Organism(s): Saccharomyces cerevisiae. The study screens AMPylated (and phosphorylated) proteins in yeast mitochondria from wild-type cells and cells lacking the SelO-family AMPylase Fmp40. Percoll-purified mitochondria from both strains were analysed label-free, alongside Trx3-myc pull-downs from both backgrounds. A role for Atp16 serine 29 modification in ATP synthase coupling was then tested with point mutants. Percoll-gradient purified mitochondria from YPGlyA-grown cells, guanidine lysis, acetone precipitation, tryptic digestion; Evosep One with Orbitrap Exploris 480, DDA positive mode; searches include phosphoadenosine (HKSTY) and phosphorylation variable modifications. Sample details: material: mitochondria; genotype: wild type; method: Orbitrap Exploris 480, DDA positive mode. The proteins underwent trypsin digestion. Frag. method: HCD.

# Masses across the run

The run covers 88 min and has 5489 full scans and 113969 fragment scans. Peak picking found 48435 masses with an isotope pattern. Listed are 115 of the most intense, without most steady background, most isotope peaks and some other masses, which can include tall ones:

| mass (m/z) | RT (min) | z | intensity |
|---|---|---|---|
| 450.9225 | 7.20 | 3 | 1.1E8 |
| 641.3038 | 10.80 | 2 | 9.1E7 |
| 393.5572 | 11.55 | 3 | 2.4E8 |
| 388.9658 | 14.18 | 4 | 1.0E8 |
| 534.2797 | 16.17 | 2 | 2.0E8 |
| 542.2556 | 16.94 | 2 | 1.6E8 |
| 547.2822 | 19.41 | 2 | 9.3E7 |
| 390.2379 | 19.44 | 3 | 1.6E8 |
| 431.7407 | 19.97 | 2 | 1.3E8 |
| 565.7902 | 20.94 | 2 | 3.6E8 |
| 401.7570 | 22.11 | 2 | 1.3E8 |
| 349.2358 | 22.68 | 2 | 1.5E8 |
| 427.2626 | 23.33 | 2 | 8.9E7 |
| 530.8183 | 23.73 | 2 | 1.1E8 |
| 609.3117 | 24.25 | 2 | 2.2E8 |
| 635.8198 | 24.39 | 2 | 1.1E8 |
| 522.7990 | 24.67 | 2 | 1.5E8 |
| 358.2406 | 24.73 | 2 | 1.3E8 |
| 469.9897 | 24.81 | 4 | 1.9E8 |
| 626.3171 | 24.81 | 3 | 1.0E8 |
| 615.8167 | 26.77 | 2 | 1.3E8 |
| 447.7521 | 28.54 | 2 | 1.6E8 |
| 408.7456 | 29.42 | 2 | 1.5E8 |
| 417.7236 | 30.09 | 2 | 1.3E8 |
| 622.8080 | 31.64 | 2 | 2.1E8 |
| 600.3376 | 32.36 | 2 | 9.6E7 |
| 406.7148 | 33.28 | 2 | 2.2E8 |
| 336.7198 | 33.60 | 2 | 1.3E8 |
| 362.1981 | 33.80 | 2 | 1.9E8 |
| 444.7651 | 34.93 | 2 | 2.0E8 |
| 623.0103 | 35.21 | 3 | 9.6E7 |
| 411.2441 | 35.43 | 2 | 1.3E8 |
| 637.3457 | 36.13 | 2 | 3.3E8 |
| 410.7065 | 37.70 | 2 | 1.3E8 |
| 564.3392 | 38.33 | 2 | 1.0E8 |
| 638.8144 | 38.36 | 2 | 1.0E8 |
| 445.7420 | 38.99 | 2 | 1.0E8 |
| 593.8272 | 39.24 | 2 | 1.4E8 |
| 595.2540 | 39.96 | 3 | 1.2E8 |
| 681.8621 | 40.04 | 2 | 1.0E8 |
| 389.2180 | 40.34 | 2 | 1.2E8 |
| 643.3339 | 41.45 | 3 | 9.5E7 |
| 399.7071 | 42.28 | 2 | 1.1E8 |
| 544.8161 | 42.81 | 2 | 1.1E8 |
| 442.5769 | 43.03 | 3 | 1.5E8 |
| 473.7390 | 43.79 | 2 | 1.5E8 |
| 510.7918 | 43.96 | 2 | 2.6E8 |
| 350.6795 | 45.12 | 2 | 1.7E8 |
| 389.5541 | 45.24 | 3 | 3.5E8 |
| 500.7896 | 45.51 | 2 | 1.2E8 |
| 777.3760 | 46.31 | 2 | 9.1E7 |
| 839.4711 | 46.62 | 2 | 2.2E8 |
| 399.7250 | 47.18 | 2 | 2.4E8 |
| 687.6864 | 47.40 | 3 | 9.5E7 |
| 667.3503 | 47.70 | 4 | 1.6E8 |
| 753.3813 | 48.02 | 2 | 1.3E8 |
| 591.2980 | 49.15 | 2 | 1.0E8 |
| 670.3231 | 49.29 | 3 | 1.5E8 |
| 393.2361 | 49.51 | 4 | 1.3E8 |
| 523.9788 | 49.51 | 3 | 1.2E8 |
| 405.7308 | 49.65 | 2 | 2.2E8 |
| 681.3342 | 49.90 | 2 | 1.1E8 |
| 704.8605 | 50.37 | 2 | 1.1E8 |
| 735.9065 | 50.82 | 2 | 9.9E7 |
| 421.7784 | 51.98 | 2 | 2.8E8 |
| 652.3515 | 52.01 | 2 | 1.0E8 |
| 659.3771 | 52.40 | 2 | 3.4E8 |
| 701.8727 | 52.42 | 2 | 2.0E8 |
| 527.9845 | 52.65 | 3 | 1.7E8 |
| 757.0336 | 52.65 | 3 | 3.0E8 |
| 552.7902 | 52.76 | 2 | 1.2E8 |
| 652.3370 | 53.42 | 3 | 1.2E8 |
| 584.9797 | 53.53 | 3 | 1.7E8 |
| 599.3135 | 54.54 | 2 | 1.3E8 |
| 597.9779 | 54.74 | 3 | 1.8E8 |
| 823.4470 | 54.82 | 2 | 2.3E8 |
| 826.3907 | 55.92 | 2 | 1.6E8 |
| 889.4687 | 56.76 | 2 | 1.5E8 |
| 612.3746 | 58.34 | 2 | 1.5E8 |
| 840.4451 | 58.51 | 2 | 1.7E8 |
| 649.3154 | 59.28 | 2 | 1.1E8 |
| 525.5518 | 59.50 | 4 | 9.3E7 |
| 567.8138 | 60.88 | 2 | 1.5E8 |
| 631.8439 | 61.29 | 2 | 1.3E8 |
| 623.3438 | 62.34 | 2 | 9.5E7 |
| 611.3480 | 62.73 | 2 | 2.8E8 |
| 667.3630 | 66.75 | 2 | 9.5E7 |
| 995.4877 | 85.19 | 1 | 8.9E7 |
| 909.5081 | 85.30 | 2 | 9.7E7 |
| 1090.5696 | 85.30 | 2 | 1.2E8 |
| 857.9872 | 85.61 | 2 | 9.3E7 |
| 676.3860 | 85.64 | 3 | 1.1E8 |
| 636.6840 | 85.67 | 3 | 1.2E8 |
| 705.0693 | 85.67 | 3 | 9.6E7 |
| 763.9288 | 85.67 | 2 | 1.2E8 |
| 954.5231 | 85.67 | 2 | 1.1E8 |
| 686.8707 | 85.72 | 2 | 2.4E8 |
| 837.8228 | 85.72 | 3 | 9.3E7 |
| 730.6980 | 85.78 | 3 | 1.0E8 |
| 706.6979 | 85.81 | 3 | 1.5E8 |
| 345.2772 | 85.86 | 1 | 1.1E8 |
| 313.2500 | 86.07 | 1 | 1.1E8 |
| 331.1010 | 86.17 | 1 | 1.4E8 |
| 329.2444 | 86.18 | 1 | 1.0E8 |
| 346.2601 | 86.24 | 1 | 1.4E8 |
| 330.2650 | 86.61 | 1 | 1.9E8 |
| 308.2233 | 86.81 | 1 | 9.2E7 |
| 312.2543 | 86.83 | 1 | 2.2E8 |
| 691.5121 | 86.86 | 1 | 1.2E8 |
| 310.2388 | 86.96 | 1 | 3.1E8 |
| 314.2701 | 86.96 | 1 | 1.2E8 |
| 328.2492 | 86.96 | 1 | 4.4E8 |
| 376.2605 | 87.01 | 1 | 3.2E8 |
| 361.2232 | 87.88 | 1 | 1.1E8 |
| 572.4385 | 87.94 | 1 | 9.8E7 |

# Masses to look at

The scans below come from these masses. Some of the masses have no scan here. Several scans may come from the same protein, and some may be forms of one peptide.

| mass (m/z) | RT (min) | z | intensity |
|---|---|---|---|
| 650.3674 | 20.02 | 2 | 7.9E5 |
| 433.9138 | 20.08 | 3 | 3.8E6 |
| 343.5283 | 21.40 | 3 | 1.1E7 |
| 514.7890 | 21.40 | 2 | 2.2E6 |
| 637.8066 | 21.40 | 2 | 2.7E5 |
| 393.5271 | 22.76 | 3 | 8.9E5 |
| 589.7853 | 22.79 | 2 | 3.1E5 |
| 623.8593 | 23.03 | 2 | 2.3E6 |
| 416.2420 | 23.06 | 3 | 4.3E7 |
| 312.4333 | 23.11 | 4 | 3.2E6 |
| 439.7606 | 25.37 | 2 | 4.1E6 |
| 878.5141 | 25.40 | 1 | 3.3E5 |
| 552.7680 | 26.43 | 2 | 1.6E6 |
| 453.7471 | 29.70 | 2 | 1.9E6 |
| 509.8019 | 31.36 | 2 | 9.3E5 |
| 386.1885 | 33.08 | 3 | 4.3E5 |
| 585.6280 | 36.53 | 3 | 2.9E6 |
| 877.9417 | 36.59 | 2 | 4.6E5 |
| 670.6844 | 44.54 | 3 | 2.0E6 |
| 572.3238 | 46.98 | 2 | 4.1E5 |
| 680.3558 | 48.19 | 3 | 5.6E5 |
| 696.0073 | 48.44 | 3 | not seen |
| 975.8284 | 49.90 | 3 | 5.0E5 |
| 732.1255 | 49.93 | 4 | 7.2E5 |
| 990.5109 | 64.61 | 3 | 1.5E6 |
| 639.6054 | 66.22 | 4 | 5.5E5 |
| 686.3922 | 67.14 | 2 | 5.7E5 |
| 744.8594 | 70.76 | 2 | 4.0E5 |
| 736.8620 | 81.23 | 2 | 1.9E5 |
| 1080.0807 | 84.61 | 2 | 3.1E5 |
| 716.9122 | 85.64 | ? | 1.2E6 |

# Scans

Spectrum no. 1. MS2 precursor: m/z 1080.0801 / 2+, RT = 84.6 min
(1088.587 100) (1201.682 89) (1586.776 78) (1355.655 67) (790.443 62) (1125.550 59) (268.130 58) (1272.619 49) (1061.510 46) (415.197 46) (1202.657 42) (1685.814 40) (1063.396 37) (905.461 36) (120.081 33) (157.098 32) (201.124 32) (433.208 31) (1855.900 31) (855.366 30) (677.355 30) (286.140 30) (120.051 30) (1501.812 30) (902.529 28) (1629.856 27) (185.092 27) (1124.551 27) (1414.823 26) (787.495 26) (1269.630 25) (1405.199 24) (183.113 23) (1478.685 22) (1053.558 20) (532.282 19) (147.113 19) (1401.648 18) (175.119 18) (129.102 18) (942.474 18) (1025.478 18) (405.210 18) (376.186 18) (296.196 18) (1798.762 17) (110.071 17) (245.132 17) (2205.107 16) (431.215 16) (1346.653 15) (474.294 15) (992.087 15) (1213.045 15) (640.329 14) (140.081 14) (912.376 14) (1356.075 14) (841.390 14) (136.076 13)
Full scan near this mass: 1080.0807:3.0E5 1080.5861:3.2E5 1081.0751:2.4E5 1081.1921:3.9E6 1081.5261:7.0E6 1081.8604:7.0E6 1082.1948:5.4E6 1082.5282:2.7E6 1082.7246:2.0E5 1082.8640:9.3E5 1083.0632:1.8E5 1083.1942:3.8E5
Peptide candidates:
1. VTLTDGASNVIGEDSLLDVLK	strong
Matched peaks: y1 at 147.113 | y4 at 474.294 | y7 at 787.495 | y8 at 902.529 | y10 at 1088.587 | y11 at 1201.682 | y14 at 1501.812 | y16 at 1629.856 | b2 at 201.124 | y1-H2O at 129.102 | b2-H2O at 183.113 | b3-H2O at 296.196 | b7-H2O at 640.329 | b11-H2O at 1053.558 | internal TLTD at 431.215

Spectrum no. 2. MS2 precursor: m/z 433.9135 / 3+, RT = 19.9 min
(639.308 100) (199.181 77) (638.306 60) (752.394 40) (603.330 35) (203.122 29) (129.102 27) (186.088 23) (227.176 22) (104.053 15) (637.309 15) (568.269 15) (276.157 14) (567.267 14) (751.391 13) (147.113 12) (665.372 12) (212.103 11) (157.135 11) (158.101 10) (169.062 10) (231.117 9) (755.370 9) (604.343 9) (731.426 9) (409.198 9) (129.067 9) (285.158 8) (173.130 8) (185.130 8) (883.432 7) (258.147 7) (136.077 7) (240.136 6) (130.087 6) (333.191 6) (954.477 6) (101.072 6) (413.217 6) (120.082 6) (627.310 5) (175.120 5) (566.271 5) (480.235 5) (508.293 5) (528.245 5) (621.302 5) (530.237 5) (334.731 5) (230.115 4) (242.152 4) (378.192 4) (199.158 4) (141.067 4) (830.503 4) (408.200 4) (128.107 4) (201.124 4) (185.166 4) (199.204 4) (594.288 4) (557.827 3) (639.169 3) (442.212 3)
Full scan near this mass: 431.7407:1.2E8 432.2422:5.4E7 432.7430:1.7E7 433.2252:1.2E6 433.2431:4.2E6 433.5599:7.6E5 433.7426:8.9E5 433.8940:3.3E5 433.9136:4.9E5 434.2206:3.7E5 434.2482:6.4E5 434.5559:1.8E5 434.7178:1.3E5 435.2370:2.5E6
Peptide candidates:
1. GQVANVKPSLMR	strong
Matched peaks: y1 at 175.120 | y5 at 603.330 | y6 at 731.426 | y7 at 830.503 | y9^2 at 508.293 | y10^2 at 557.827 | b2 at 186.088 | b3 at 285.158 | b2-NH3 at 169.062 | imm Q at 101.072 | imm M at 104.053
Probable co-eluting peptide: MVLAGAGAVDHEK/3 at m/z 433.23, with y1 at 147.113 | b2 at 231.117 | y2 at 276.157 | y3 at 413.217 | y4 at 528.245 | y5 at 627.310 | y7 at 755.370 | y9 at 883.432

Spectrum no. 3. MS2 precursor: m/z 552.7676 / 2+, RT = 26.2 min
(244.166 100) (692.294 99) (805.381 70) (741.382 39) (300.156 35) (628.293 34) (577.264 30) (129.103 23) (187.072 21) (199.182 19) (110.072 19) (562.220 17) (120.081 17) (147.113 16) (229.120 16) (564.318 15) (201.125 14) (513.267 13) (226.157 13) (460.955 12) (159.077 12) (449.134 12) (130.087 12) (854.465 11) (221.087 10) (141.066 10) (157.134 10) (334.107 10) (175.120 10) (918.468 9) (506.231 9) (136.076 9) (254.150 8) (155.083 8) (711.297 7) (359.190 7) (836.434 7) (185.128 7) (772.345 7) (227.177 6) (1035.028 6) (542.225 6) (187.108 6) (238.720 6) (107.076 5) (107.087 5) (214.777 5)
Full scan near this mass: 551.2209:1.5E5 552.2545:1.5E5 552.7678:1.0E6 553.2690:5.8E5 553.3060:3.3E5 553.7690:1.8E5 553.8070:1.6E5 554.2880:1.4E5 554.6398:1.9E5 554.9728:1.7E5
Peptide candidates:
1. ADILDAM(ox)DPK	very strong
Matched peaks: y1 at 147.113 | y2 at 244.166 | y3 at 359.190 | y4 at 506.231 | y5 at 577.264 | y6 at 692.294 | y7 at 805.381 | y8 at 918.468 | b2 at 187.072 | b3 at 300.156 | y1-H2O at 129.103 | y1-NH3 at 130.087 | y2-H2O at 226.157 | y5-CH4SO at 513.267 | y6-CH4SO at 628.293 | y7-CH4SO at 741.382 | y8-CH4SO at 854.465 | a2 at 159.077 | internal IL-CO at 199.182 | internal DI-CO at 201.125 | internal IL at 227.177 | internal DI at 229.120 | internal DAM(ox) at 334.107 | internal DAM(ox)D at 449.134

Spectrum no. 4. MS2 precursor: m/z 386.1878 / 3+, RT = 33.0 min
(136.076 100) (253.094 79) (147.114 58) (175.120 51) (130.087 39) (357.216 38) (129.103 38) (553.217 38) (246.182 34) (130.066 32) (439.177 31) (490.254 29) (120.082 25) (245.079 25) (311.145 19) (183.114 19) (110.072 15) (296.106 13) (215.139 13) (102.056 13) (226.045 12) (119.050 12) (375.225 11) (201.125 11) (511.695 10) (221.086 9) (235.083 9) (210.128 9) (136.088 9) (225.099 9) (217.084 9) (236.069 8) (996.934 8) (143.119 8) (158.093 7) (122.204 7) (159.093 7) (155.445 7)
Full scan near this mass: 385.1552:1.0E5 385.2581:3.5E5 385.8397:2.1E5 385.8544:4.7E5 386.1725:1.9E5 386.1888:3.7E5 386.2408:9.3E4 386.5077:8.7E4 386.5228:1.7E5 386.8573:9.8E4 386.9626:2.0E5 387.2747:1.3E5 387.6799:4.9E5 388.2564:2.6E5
Peptide candidates:
1. DHWNLDEVK picked at isotope +1	very strong
Matched peaks: y1 at 147.114 | y2 at 246.182 | y3 at 375.225 | y4 at 490.254 | b2 at 253.094 | b3 at 439.177 | b4 at 553.217 | y1-H2O at 129.103 | y1-NH3 at 130.087 | y3-H2O at 357.216 | b2-H2O at 235.083 | a2 at 225.099 | internal DE-CO at 217.084 | internal DE at 245.079 | imm E at 102.056 | imm H at 110.072 | imm W at 159.093

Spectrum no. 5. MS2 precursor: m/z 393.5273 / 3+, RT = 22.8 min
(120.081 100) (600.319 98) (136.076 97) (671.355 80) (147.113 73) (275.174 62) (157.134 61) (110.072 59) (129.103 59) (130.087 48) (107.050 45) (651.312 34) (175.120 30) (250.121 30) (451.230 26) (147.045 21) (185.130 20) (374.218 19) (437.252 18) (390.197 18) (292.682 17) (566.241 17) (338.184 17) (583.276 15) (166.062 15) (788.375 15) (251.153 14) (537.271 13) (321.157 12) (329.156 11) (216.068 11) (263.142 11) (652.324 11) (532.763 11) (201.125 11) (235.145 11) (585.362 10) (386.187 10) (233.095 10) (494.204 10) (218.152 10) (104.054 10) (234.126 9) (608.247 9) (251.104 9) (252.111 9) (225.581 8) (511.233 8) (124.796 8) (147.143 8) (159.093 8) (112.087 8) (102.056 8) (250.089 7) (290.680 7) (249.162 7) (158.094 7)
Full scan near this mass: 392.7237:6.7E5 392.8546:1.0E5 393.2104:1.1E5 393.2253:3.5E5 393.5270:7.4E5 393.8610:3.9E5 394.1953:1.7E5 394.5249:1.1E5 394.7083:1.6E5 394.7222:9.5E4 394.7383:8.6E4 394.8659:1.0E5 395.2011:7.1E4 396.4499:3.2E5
Peptide candidates:
1. NYLHNFN(deam)GAK	very strong
Matched peaks: y1 at 147.113 | y2 at 218.152 | y3 at 275.174 | y4 at 390.197 | y5 at 537.271 | y6 at 651.312 | y7 at 788.375 | y8^2 at 451.230 | y9^2 at 532.763 | y1-H2O at 129.103 | y1-NH3 at 130.087 | y2-NH3 at 201.125 | b4-NH3 at 511.233 | b6-H2O^2 at 386.187 | a2 at 250.121 | internal LH at 251.153 | internal HN at 252.111 | imm H at 110.072 | imm F at 120.081 | imm Y at 136.076

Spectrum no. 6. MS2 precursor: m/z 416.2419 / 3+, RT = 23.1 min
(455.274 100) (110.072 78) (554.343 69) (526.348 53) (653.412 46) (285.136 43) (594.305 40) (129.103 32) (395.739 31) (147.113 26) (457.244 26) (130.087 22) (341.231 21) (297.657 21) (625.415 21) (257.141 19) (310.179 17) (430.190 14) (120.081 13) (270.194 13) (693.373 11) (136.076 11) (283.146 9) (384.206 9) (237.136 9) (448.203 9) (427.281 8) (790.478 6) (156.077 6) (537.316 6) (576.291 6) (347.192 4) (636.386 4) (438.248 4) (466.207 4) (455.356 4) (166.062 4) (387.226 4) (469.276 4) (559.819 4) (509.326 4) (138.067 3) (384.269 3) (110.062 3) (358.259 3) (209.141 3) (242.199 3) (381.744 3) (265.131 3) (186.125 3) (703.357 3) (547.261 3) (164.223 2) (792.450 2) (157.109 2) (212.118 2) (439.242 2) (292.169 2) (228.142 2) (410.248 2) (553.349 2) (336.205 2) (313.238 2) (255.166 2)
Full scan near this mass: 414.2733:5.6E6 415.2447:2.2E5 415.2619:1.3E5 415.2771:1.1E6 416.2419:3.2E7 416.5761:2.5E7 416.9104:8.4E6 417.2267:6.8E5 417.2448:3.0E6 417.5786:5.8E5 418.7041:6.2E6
Peptide candidates:
1. RIANVVHFYK	very strong
Matched peaks: y1 at 147.113 | y2 at 310.179 | y3 at 457.244 | y4 at 594.305 | y4^2 at 297.657 | y5 at 693.373 | y5^2 at 347.192 | y6 at 792.450 | b2 at 270.194 | b3 at 341.231 | b4 at 455.274 | b4^2 at 228.142 | b5 at 554.343 | b6 at 653.412 | b7 at 790.478 | b7^2 at 395.739 | b8^2 at 469.276 | y1-H2O at 129.103 | y1-NH3 at 130.087 | y2-H2O at 292.169 | y4-H2O at 576.291 | b4-NH3 at 438.248 | b5-NH3 at 537.316 | b6-NH3 at 636.386 | b7-NH3^2 at 387.226 | a2 at 242.199 | a3 at 313.238 | a4 at 427.281 | a5 at 526.348 | a6 at 625.415 | internal VH-CO at 209.141 | internal VH at 237.136 | internal HF-CO at 257.141 | internal HF at 285.136 | internal VVH at 336.205 | internal VHF at 384.206 | internal HFY at 448.203 | imm H at 110.072 | imm F at 120.081 | imm Y at 136.076

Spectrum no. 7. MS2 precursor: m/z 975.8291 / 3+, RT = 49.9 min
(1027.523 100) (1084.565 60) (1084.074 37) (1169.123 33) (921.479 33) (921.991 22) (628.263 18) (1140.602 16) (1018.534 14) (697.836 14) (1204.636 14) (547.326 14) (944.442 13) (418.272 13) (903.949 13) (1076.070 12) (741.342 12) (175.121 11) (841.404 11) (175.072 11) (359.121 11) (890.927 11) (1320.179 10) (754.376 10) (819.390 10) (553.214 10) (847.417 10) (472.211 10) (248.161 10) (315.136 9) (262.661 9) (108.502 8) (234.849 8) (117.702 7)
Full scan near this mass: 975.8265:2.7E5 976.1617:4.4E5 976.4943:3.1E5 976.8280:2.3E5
Peptide candidates:
1. SSIDDAGIIPDGTINERPNHYIEGITK	strong
Matched peaks: y2 at 248.161 | y4 at 418.272 | y16^2 at 921.479 | y18^2 at 1027.523 | y19^2 at 1084.074 | y20^2 at 1140.602 | y21^2 at 1169.123 | y22^2 at 1204.636 | b2 at 175.072 | y18-H2O^2 at 1018.534 | b7-H2O at 628.263 | b8-H2O at 741.342 | internal DDAG at 359.121

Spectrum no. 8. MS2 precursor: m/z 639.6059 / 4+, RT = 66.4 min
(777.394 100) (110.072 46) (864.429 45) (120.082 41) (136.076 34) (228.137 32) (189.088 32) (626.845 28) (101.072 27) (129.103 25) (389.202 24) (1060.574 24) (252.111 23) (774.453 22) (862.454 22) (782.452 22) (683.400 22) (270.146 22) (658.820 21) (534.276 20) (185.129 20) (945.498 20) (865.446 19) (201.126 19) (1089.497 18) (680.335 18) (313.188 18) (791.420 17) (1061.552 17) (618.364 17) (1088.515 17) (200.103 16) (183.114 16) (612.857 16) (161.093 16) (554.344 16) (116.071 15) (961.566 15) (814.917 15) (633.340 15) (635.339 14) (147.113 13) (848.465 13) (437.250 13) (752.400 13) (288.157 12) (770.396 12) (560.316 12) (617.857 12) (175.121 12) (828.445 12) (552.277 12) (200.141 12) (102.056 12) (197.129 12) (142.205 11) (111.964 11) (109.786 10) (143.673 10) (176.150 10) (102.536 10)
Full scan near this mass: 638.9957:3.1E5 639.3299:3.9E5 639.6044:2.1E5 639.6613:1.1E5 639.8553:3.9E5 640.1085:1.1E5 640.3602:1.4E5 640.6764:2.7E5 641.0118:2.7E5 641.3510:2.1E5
Peptide candidates:
1. HNFLTSKPTLILLNVSPQDYVR	strong
Matched peaks: y1 at 175.121 | y3 at 437.250 | y4 at 552.277 | y5 at 680.335 | y6 at 777.394 | y6^2 at 389.202 | y7 at 864.429 | b2 at 252.111 | b7 at 828.445 | b12^2 at 683.400 | y4-H2O at 534.276 | y8-H2O at 945.498 | b11-H2O^2 at 617.857 | precursor-NH3^4 at 635.339 | internal SKP at 313.188 | imm Q at 101.072 | imm H at 110.072 | imm F at 120.082 | imm Y at 136.076 | b11-H2O^2 iso1 at 618.364

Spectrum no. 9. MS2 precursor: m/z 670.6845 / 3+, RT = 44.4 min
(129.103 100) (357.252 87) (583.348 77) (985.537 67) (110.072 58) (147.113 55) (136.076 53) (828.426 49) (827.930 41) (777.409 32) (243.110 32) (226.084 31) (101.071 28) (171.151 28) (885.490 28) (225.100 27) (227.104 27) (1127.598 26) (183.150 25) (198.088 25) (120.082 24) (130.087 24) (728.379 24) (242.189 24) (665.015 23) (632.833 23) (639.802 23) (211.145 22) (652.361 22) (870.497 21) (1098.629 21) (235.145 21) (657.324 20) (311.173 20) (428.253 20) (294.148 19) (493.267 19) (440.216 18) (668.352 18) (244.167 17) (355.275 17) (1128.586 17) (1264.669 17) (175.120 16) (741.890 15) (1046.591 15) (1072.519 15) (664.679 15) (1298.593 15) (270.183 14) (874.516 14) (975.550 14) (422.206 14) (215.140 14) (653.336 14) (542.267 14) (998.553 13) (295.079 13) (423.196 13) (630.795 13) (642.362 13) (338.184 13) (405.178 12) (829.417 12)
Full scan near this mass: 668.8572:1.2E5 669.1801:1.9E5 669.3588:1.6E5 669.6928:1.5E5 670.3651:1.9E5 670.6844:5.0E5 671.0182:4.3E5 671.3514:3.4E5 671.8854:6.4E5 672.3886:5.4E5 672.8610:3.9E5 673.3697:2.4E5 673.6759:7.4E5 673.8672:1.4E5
Peptide candidates:
1. QNITAFAHEQSSIPEPLK	very strong
Matched peaks: y1 at 147.113 | y3 at 357.252 | y5 at 583.348 | y8 at 870.497 | y9 at 998.553 | y10 at 1127.598 | y11 at 1264.669 | y11^2 at 632.833 | y12^2 at 668.352 | y13^2 at 741.890 | y14^2 at 777.409 | y15^2 at 827.930 | b2 at 243.110 | y1-H2O at 129.103 | y1-NH3 at 130.087 | y2-H2O at 242.189 | b2-H2O at 225.100 | b2-NH3 at 226.084 | b3-H2O at 338.184 | b4-NH3 at 440.216 | b7-H2O at 728.379 | a1 at 101.071 | precursor-H2O^3 at 664.679 | precursor-NH3^3 at 665.015 | internal IP-CO at 183.150 | internal IP at 211.145 | internal IT at 215.140 | internal PE at 227.104 | imm H at 110.072 | imm F at 120.082 | y15^2 iso1 at 828.426

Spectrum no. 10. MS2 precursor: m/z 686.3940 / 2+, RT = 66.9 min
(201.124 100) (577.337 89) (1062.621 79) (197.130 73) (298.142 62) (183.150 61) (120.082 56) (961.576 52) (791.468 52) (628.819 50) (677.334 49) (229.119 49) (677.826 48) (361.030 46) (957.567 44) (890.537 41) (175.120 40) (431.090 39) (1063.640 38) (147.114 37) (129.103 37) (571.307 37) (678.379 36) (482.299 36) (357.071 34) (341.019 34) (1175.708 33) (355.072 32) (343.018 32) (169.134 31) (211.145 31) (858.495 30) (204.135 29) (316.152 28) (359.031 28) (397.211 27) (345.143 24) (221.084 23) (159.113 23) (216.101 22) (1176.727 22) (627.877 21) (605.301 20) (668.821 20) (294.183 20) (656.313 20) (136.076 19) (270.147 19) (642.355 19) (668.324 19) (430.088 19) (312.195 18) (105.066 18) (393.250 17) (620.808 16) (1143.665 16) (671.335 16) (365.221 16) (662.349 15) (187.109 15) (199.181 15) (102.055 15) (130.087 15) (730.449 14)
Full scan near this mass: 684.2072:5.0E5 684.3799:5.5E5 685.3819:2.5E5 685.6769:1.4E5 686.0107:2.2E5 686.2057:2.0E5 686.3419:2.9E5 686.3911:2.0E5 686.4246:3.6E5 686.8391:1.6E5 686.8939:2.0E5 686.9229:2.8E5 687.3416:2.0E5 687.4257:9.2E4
Peptide candidates:
1. DLSVVQDELILK	very strong
Matched peaks: y1 at 147.114 | y6 at 730.449 | y7 at 858.495 | y8 at 957.567 | y10 at 1143.665 | b2 at 229.119 | b3 at 316.152 | b6 at 642.355 | y1-H2O at 129.103 | y1-NH3 at 130.087 | b3-H2O at 298.142 | b4-H2O at 397.211 | a2 at 201.124 | imm E at 102.055
Probable co-eluting peptide: VPLTAVLTPSFVK/2 at m/z 686.42, with b2 at 197.130 | y3 at 393.250 | b5 at 482.299 | y5 at 577.337 | y7 at 791.468 | y8 at 890.537 | y9 at 961.576 | y10 at 1062.621 | y11 at 1175.708

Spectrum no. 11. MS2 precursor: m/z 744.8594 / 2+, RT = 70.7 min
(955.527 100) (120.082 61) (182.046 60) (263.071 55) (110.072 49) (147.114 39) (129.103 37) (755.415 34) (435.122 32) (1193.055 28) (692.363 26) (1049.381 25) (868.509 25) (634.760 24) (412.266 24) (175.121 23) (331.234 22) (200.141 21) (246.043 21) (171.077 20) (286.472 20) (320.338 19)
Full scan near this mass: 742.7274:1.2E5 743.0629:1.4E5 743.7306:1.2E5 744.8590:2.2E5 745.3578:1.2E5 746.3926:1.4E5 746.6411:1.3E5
Peptide candidates:
1. DM(ox)DGVSIFYNLAK	very strong
Matched peaks: y1 at 147.114 | y3 at 331.234 | y6 at 755.415 | y7 at 868.509 | y8 at 955.527 | b2 at 263.071 | b4 at 435.122 | y1-H2O at 129.103 | y2-H2O at 200.141 | imm F at 120.082

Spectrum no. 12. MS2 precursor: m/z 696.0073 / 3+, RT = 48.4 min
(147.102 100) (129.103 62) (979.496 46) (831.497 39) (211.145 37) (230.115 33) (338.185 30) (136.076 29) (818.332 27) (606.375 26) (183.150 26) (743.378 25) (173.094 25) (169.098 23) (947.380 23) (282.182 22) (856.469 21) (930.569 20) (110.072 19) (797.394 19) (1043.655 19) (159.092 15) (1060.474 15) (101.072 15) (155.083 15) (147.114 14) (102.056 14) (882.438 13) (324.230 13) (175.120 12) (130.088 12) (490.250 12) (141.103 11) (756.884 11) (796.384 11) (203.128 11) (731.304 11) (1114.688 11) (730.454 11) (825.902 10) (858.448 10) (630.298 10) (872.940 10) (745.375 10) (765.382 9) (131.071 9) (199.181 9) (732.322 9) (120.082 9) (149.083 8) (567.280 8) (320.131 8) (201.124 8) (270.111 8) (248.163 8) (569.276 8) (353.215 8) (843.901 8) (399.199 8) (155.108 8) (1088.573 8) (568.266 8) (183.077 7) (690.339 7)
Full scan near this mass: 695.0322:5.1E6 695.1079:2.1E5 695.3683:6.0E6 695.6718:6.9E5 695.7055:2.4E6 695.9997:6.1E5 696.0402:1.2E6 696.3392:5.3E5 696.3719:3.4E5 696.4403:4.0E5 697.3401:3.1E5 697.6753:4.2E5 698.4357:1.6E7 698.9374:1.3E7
Peptide candidates: unidentified

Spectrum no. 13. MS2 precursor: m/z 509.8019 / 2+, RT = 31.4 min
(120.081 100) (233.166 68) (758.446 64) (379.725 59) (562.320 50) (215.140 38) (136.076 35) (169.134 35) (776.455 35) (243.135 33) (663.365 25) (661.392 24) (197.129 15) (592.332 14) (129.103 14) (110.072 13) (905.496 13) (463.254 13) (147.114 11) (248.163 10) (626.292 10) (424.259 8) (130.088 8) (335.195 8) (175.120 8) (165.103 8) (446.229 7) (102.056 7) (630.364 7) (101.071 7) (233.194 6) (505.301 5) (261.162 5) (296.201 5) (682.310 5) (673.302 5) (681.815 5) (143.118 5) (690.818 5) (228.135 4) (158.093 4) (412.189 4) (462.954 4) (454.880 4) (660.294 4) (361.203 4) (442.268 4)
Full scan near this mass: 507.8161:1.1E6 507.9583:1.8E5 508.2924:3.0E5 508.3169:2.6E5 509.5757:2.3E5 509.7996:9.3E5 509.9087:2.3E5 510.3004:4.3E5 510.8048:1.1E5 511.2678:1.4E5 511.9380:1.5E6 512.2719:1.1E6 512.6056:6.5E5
Peptide candidates:
1. FIPVVQSTK	very strong
Matched peaks: y1 at 147.114 | y2 at 248.163 | y3 at 335.195 | y4 at 463.254 | y5 at 562.320 | y6 at 661.392 | y7 at 758.446 | y7^2 at 379.725 | b2 at 261.162 | y1-H2O at 129.103 | y1-NH3 at 130.088 | y4-NH3 at 446.229 | a2 at 233.166 | internal PV-CO at 169.134 | internal PV at 197.129 | internal VQ at 228.135 | internal PVV at 296.201 | internal PVVQ at 424.259 | imm Q at 101.071 | imm F at 120.081
Probable co-eluting peptide: LELASSGLTK/2 at m/z 509.80, with b2 at 243.135 | y5 at 505.301 | y6 at 592.332 | y8 at 776.455 | y9 at 905.496

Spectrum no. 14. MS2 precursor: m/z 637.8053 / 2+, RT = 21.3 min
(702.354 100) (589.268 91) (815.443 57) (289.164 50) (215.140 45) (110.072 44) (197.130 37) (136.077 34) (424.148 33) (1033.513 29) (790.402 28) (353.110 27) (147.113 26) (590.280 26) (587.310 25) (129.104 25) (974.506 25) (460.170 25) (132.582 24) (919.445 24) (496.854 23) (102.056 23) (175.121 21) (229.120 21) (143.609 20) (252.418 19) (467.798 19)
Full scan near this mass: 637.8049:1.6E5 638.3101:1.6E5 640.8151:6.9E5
Peptide candidates:
1. EGDSAILGQN(deam)GGR	strong
Matched peaks: y1 at 175.121 | y3 at 289.164 | y6 at 589.268 | y7 at 702.354 | y8 at 815.443 | b5 at 460.170 | a1 at 102.056

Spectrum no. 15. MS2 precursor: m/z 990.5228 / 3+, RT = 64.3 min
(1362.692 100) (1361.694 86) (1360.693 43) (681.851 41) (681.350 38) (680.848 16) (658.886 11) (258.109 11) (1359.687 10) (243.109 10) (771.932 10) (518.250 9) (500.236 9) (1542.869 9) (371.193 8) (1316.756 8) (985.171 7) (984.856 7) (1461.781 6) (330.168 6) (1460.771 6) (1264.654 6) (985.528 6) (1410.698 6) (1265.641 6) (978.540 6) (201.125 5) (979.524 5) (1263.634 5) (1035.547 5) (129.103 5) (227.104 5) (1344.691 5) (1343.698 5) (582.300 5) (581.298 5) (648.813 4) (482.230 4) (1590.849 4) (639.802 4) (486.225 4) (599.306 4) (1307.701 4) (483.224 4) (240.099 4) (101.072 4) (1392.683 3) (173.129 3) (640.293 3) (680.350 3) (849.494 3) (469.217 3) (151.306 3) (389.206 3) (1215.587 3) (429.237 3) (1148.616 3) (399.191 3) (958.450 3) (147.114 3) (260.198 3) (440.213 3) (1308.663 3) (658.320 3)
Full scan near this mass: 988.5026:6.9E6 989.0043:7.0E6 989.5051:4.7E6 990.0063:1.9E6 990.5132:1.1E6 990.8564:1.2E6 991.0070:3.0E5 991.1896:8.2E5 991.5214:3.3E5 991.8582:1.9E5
Relative to scan 9, the neutral mass is about 959.51 Da heavier. The peaks in common include that scan's b2 and y1. Shifted by that mass, divided by the ion's charge: that scan's y3 to 1316.756 (y11 here), y5 to 1542.869 (y13 here), y15^2 to 1307.701 (y23^2 here).
Peptide candidates:
1. QNITAFAHEQSSIPEPLKESIFNQLK	strong
Matched peaks: y1 at 147.114 | y2 at 260.198 | y7 at 849.494 | y8 at 978.540 | y11 at 1316.756 | y11^2 at 658.886 | y13 at 1542.869 | y13^2 at 771.932 | y17^2 at 979.524 | y23^2 at 1307.701 | b2 at 243.109 | y1-H2O at 129.103 | y18-NH3^2 at 1035.547 | b4-NH3 at 440.213 | b6-NH3 at 658.320 | b12-H2O^2 at 648.813 | b13-NH3 at 1410.698 | a1 at 101.072 | precursor-NH3^3 at 984.856

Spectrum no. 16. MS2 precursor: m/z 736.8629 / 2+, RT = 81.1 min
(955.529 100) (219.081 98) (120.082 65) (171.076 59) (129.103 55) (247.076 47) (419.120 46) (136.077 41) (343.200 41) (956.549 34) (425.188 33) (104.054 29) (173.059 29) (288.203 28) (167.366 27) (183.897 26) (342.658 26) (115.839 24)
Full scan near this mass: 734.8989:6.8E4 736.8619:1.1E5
Against scan 11, the neutral mass is about 15.99 Da lighter. Recurring here: scan 11's y8. Moved by the same mass: that scan's b2 to 247.076, b4 to 419.120.
Peptide candidates:
1. DMDGVSIFYNLAK	strong
Matched peaks: y8 at 955.529 | b2 at 247.076 | b4 at 419.120 | y1-H2O at 129.103 | a2 at 219.081 | imm M at 104.054 | imm F at 120.082 | imm Y at 136.077

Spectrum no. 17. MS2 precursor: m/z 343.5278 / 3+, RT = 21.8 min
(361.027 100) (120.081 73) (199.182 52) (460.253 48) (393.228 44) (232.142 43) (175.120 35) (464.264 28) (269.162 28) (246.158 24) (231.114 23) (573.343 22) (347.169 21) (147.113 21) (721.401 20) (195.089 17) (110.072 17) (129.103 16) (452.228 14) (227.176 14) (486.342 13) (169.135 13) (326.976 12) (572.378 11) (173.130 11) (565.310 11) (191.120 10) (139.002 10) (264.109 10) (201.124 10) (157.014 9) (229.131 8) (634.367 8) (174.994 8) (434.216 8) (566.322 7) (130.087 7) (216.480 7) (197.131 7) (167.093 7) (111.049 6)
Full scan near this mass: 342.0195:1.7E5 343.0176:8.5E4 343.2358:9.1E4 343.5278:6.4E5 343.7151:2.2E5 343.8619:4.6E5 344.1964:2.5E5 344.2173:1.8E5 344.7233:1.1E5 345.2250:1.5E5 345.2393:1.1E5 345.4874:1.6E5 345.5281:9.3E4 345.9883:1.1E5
Peptide candidates:
1. IGHSGLAFAR	very strong
Matched peaks: y1 at 175.120 | y2 at 246.158 | y3 at 393.228 | y4 at 464.264 | y6 at 634.367 | y7 at 721.401 | b5 at 452.228 | b6 at 565.310 | y2-NH3 at 229.131 | b5-H2O at 434.216 | imm H at 110.072 | imm F at 120.081

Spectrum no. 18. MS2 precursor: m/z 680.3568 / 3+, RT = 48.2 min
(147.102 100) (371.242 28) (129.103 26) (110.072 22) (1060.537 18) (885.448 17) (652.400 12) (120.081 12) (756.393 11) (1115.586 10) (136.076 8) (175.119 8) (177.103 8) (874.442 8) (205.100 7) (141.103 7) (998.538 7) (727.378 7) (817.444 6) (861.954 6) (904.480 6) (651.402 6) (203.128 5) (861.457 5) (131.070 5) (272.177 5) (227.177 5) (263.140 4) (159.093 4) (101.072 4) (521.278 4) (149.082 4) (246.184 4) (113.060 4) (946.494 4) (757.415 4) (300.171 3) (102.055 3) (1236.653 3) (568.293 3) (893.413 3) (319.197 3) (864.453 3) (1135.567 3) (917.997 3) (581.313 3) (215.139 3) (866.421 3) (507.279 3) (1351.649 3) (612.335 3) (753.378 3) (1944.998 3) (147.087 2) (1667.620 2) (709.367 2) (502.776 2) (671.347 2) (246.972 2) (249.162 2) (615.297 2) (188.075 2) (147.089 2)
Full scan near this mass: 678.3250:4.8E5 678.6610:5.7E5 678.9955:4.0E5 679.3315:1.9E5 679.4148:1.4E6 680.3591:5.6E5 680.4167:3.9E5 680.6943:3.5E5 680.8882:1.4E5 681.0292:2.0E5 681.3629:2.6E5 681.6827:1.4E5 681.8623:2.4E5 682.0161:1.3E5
Peptide candidates:
1. GFLKEDITHIEGNVDPVR	very strong
Matched peaks: y1 at 175.119 | y3 at 371.242 | y7 at 756.393 | y8 at 885.448 | y9 at 998.538 | y10 at 1135.567 | y10^2 at 568.293 | y11 at 1236.653 | y15^2 at 861.457 | y16^2 at 917.997 | y16^3 at 612.335 | b2 at 205.100 | b8 at 904.480 | b9^2 at 521.278 | b3-H2O at 300.171 | b16-H2O^2 at 874.442 | a2 at 177.103 | imm E at 102.055 | imm H at 110.072 | imm F at 120.081 | y15^2 iso1 at 861.954

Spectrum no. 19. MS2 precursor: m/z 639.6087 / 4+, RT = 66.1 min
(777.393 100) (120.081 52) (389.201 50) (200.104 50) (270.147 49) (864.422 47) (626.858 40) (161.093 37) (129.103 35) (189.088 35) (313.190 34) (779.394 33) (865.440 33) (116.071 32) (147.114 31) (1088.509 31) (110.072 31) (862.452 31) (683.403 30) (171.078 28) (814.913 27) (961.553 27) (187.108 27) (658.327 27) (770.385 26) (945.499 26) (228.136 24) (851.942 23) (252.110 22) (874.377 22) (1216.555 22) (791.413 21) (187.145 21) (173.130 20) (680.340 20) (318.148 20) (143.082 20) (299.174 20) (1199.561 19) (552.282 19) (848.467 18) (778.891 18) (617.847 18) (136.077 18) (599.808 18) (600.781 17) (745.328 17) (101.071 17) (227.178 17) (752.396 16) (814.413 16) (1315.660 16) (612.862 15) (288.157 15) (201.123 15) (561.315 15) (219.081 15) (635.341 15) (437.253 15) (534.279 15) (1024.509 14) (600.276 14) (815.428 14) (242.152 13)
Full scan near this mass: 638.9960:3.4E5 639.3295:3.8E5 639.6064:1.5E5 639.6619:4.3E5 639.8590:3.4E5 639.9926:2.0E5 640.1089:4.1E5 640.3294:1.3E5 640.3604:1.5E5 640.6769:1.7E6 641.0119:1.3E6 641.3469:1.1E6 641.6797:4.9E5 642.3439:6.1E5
Same precursor as scan 8 and at about the same time. The peaks in common include scan 8's b2, b12^2, y3, y4, y5, y6, y6^2 and y7.
Peptide candidates:
1. HNFLTSKPTLILLNVSPQDYVR	strong
Matched peaks: y3 at 437.253 | y4 at 552.282 | y5 at 680.340 | y6 at 777.393 | y6^2 at 389.201 | y7 at 864.422 | b2 at 252.110 | b11^2 at 626.858 | b12^2 at 683.403 | b10-H2O^2 at 561.315 | b11-H2O^2 at 617.847 | internal SKP at 313.190 | imm Q at 101.071 | imm H at 110.072 | imm F at 120.081 | imm Y at 136.077

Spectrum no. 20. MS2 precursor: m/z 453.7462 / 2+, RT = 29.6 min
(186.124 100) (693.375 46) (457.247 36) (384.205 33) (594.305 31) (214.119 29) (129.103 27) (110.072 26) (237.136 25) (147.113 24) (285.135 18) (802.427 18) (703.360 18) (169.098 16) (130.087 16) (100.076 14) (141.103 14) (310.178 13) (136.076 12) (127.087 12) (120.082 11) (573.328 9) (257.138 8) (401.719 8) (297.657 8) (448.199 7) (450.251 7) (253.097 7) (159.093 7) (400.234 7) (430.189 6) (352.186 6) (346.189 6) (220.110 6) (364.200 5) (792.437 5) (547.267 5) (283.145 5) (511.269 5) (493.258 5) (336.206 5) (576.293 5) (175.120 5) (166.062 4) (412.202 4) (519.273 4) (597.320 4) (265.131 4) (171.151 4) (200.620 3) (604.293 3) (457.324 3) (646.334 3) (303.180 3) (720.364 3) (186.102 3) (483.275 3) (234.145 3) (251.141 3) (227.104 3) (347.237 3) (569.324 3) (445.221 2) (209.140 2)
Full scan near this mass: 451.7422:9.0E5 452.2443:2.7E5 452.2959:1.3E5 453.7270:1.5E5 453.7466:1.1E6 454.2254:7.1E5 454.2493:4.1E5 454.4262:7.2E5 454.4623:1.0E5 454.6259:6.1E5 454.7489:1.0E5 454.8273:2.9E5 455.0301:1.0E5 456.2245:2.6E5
Relative to scan 6, this peptide measures about 340.23 Da lighter. Recurring here: scan 6's y1, y2, y3, y4, y4^2, y5 and y6. Moved by the same mass: scan 6's b5 to 214.119 (b2 here), b7 to 450.251 (b4 here).
Peptide candidates:
1. NVVHFYK	very strong
Matched peaks: y1 at 147.113 | y2 at 310.178 | y3 at 457.247 | y4 at 594.305 | y4^2 at 297.657 | y5 at 693.375 | y6 at 792.437 | b2 at 214.119 | b4 at 450.251 | b5 at 597.320 | y1-H2O at 129.103 | y1-NH3 at 130.087 | y4-H2O at 576.293 | a2 at 186.124 | a5 at 569.324 | internal VH-CO at 209.140 | internal VH at 237.136 | internal HF at 285.135 | internal VVH at 336.206 | internal VHF at 384.205 | internal HFY at 448.199 | internal VVHF at 483.275 | internal VHFY at 547.267 | imm H at 110.072 | imm F at 120.082 | imm Y at 136.076

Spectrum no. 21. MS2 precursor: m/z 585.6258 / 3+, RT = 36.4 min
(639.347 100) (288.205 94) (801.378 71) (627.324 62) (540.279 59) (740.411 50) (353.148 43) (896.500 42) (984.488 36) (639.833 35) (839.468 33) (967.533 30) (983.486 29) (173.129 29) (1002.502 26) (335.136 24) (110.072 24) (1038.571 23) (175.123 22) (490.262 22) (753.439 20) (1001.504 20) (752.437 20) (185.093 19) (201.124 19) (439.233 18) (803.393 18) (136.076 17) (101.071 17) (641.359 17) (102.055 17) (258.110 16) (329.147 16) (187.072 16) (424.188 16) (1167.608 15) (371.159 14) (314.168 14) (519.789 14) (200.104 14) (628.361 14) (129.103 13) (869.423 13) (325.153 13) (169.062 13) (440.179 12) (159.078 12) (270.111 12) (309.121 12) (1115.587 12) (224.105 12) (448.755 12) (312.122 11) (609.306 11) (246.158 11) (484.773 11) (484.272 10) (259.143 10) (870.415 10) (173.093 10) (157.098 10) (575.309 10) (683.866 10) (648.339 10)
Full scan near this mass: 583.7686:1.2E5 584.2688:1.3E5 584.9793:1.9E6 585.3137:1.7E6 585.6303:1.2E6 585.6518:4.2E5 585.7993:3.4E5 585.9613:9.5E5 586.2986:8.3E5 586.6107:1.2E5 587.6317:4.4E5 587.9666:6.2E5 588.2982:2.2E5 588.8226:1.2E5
Peptide candidates:
1. EGTTAQEAAGVIHSDLR	strong
Matched peaks: y2 at 288.205 | y4 at 490.262 | y5 at 627.324 | y5^2 at 314.168 | y6 at 740.411 | y7 at 839.468 | y8 at 896.500 | y8^2 at 448.755 | y9 at 967.533 | y9^2 at 484.272 | y10 at 1038.571 | y10^2 at 519.789 | y11 at 1167.608 | y12^2 at 648.339 | y13^2 at 683.866 | b2 at 187.072 | y5-H2O at 609.306 | y11-H2O^2 at 575.309 | y12-NH3^2 at 639.833 | b2-H2O at 169.062 | b3-H2O at 270.111 | b4-H2O at 371.159 | a1 at 102.055 | a2 at 159.078 | internal GV-CO at 129.103 | internal GV at 157.098 | internal TA at 173.093 | internal AQ at 200.104 | internal QE at 258.110 | internal AQE at 329.147 | imm Q at 101.071 | imm H at 110.072 | y9^2 iso1 at 484.773

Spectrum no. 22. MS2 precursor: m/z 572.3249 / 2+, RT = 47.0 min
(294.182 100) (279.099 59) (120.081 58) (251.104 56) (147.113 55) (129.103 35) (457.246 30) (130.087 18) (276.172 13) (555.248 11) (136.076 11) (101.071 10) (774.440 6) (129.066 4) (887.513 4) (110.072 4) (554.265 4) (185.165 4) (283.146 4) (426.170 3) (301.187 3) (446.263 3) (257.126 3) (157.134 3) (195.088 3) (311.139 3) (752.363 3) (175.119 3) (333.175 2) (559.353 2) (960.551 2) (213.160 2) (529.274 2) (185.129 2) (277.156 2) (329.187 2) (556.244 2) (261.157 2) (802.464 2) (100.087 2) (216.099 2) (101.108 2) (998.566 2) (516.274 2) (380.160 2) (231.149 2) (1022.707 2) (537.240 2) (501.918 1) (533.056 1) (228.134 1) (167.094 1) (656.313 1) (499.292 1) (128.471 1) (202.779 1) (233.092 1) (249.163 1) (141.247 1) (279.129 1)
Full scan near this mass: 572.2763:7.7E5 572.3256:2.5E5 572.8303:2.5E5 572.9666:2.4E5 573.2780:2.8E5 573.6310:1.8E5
Peptide candidates:
1. GAQLSQLLADK	very strong
Matched peaks: y1 at 147.113 | y3 at 333.175 | y4 at 446.263 | y5 at 559.353 | y7 at 774.440 | b2 at 129.066 | b3 at 257.126 | b5 at 457.246 | y1-H2O at 129.103 | y1-NH3 at 130.087 | y9-NH3 at 998.566 | y9-H2O^2 at 499.292 | a2 at 101.071 | imm K at 101.108

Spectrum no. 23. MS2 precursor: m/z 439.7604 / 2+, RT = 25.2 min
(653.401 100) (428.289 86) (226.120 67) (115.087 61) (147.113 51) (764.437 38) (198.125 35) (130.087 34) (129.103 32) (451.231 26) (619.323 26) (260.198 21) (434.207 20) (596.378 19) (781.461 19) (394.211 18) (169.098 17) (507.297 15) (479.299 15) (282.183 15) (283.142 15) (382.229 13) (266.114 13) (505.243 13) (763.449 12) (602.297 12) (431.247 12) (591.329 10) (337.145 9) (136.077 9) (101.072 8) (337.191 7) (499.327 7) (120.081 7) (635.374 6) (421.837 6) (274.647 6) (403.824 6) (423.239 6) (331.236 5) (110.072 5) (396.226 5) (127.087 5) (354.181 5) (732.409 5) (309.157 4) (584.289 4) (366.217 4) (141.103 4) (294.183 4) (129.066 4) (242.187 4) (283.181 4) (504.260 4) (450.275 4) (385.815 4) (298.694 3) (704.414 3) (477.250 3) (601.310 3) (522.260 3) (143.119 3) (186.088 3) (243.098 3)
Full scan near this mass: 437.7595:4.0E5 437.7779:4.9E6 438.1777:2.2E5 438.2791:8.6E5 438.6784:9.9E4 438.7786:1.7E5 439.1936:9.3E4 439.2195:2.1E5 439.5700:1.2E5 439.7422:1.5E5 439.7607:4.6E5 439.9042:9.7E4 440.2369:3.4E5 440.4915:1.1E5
Peptide candidates:
1. PQGPAPAIK	very strong
Matched peaks: y1 at 147.113 | y2 at 260.198 | y3 at 331.236 | y4 at 428.289 | y5 at 499.327 | y6 at 596.378 | y6^2 at 298.694 | y7 at 653.401 | y8 at 781.461 | b2 at 226.120 | b3 at 283.142 | b5 at 451.231 | b7 at 619.323 | b8 at 732.409 | y1-H2O at 129.103 | y1-NH3 at 130.087 | y2-H2O at 242.187 | y8-NH3 at 764.437 | b3-NH3 at 266.114 | b5-NH3 at 434.207 | b7-H2O at 601.310 | b7-NH3 at 602.297 | a2 at 198.125 | a5 at 423.239 | a7 at 591.329 | a8 at 704.414 | precursor-NH3^2 at 431.247 | internal PA-CO at 141.103 | internal PA at 169.098 | internal QG at 186.088 | internal PAI at 282.183 | internal PAPA at 337.191 | internal QGPA at 354.181 | internal PAPAI at 450.275 | imm Q at 101.072

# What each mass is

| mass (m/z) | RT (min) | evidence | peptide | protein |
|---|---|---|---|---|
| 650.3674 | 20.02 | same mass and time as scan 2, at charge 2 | GQVANVKPSLMR | MRPL50 |
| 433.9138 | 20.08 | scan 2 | GQVANVKPSLMR | MRPL50 |
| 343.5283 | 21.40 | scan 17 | IGHSGLAFAR | MRPL23 |
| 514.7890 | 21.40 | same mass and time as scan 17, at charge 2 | IGHSGLAFAR | MRPL23 |
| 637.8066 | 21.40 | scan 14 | EGDSAILGQN(deam)GGR | PTC6 |
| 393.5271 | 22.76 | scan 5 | NYLHNFN(deam)GAK | MRPL50 |
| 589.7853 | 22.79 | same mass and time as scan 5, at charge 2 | NYLHNFN(deam)GAK | MRPL50 |
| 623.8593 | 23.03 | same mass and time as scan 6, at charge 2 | RIANVVHFYK | ATP17 |
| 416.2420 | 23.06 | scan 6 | RIANVVHFYK | ATP17 |
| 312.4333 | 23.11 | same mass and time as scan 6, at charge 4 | RIANVVHFYK | ATP17 |
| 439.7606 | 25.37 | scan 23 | PQGPAPAIK | ATP17 |
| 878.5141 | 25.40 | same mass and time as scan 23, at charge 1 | PQGPAPAIK | ATP17 |
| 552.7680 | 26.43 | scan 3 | ADILDAM(ox)DPK | COA6 |
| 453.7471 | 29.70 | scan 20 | NVVHFYK | ATP17 |
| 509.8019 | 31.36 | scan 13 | FIPVVQSTK | NGL1 |
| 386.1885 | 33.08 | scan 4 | DHWNLDEVK picked at isotope +1 | YLF2 |
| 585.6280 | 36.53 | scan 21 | EGTTAQEAAGVIHSDLR | YLF2 |
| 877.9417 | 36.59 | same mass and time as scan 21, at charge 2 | EGTTAQEAAGVIHSDLR | YLF2 |
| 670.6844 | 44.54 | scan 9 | QNITAFAHEQSSIPEPLK | MRPL23 |
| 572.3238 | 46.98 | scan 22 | GAQLSQLLADK | PTC6 |
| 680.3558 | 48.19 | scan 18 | GFLKEDITHIEGNVDPVR | YLF2 |
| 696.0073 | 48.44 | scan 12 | no label | - |
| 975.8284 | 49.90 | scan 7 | SSIDDAGIIPDGTINERPNHYIEGITK | TAM41 |
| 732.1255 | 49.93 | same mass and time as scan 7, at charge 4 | SSIDDAGIIPDGTINERPNHYIEGITK | TAM41 |
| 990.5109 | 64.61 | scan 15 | QNITAFAHEQSSIPEPLKESIFNQLK | MRPL23 |
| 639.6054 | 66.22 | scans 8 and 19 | HNFLTSKPTLILLNVSPQDYVR | YLF2 |
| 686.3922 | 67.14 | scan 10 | DLSVVQDELILK | YLF2 |
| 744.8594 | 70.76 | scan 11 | DM(ox)DGVSIFYNLAK | NGL1 |
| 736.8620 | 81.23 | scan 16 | DMDGVSIFYNLAK | NGL1 |
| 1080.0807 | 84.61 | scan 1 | VTLTDGASNVIGEDSLLDVLK | NGL1 |
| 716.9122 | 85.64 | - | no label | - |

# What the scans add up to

- Scans 1, 11, 13 and 16: 3 peptides of RNA exonuclease NGL1 (NGL1, Q08213). These scans cover residues 6-14, 118-130 and 161-181 of its 363 residues.
- Scans 2 and 5: 2 peptides of Large ribosomal subunit protein bL9m (MRPL50, P53724). These scans cover residues 35-56 of its 139 residues.
- Scans 4, 8, 10, 18, 19 and 21: 5 peptides of Obg-like ATPase homolog (YLF2, P38746). These scans cover residues 121-150, 204-212, 217-238 and 331-347 of its 405 residues.
- Scans 6, 20 and 23: 3 peptides of ATP synthase subunit f, mitochondrial (ATP17, Q06405). These scans cover residues 29-38 and 41-49 of its 101 residues.
- Scans 9, 15 and 17: 3 peptides of Large ribosomal subunit protein uL13m (MRPL23, Q12487). These scans cover residues 5-14 and 138-163 of its 163 residues.
- Scans 14 and 22: 2 peptides of [Pyruvate dehydrogenase [acetyl-transferring]]-phosphatase 2, mitochondrial (PTC6, P25646). These scans cover residues 74-84 and 147-159 of its 442 residues.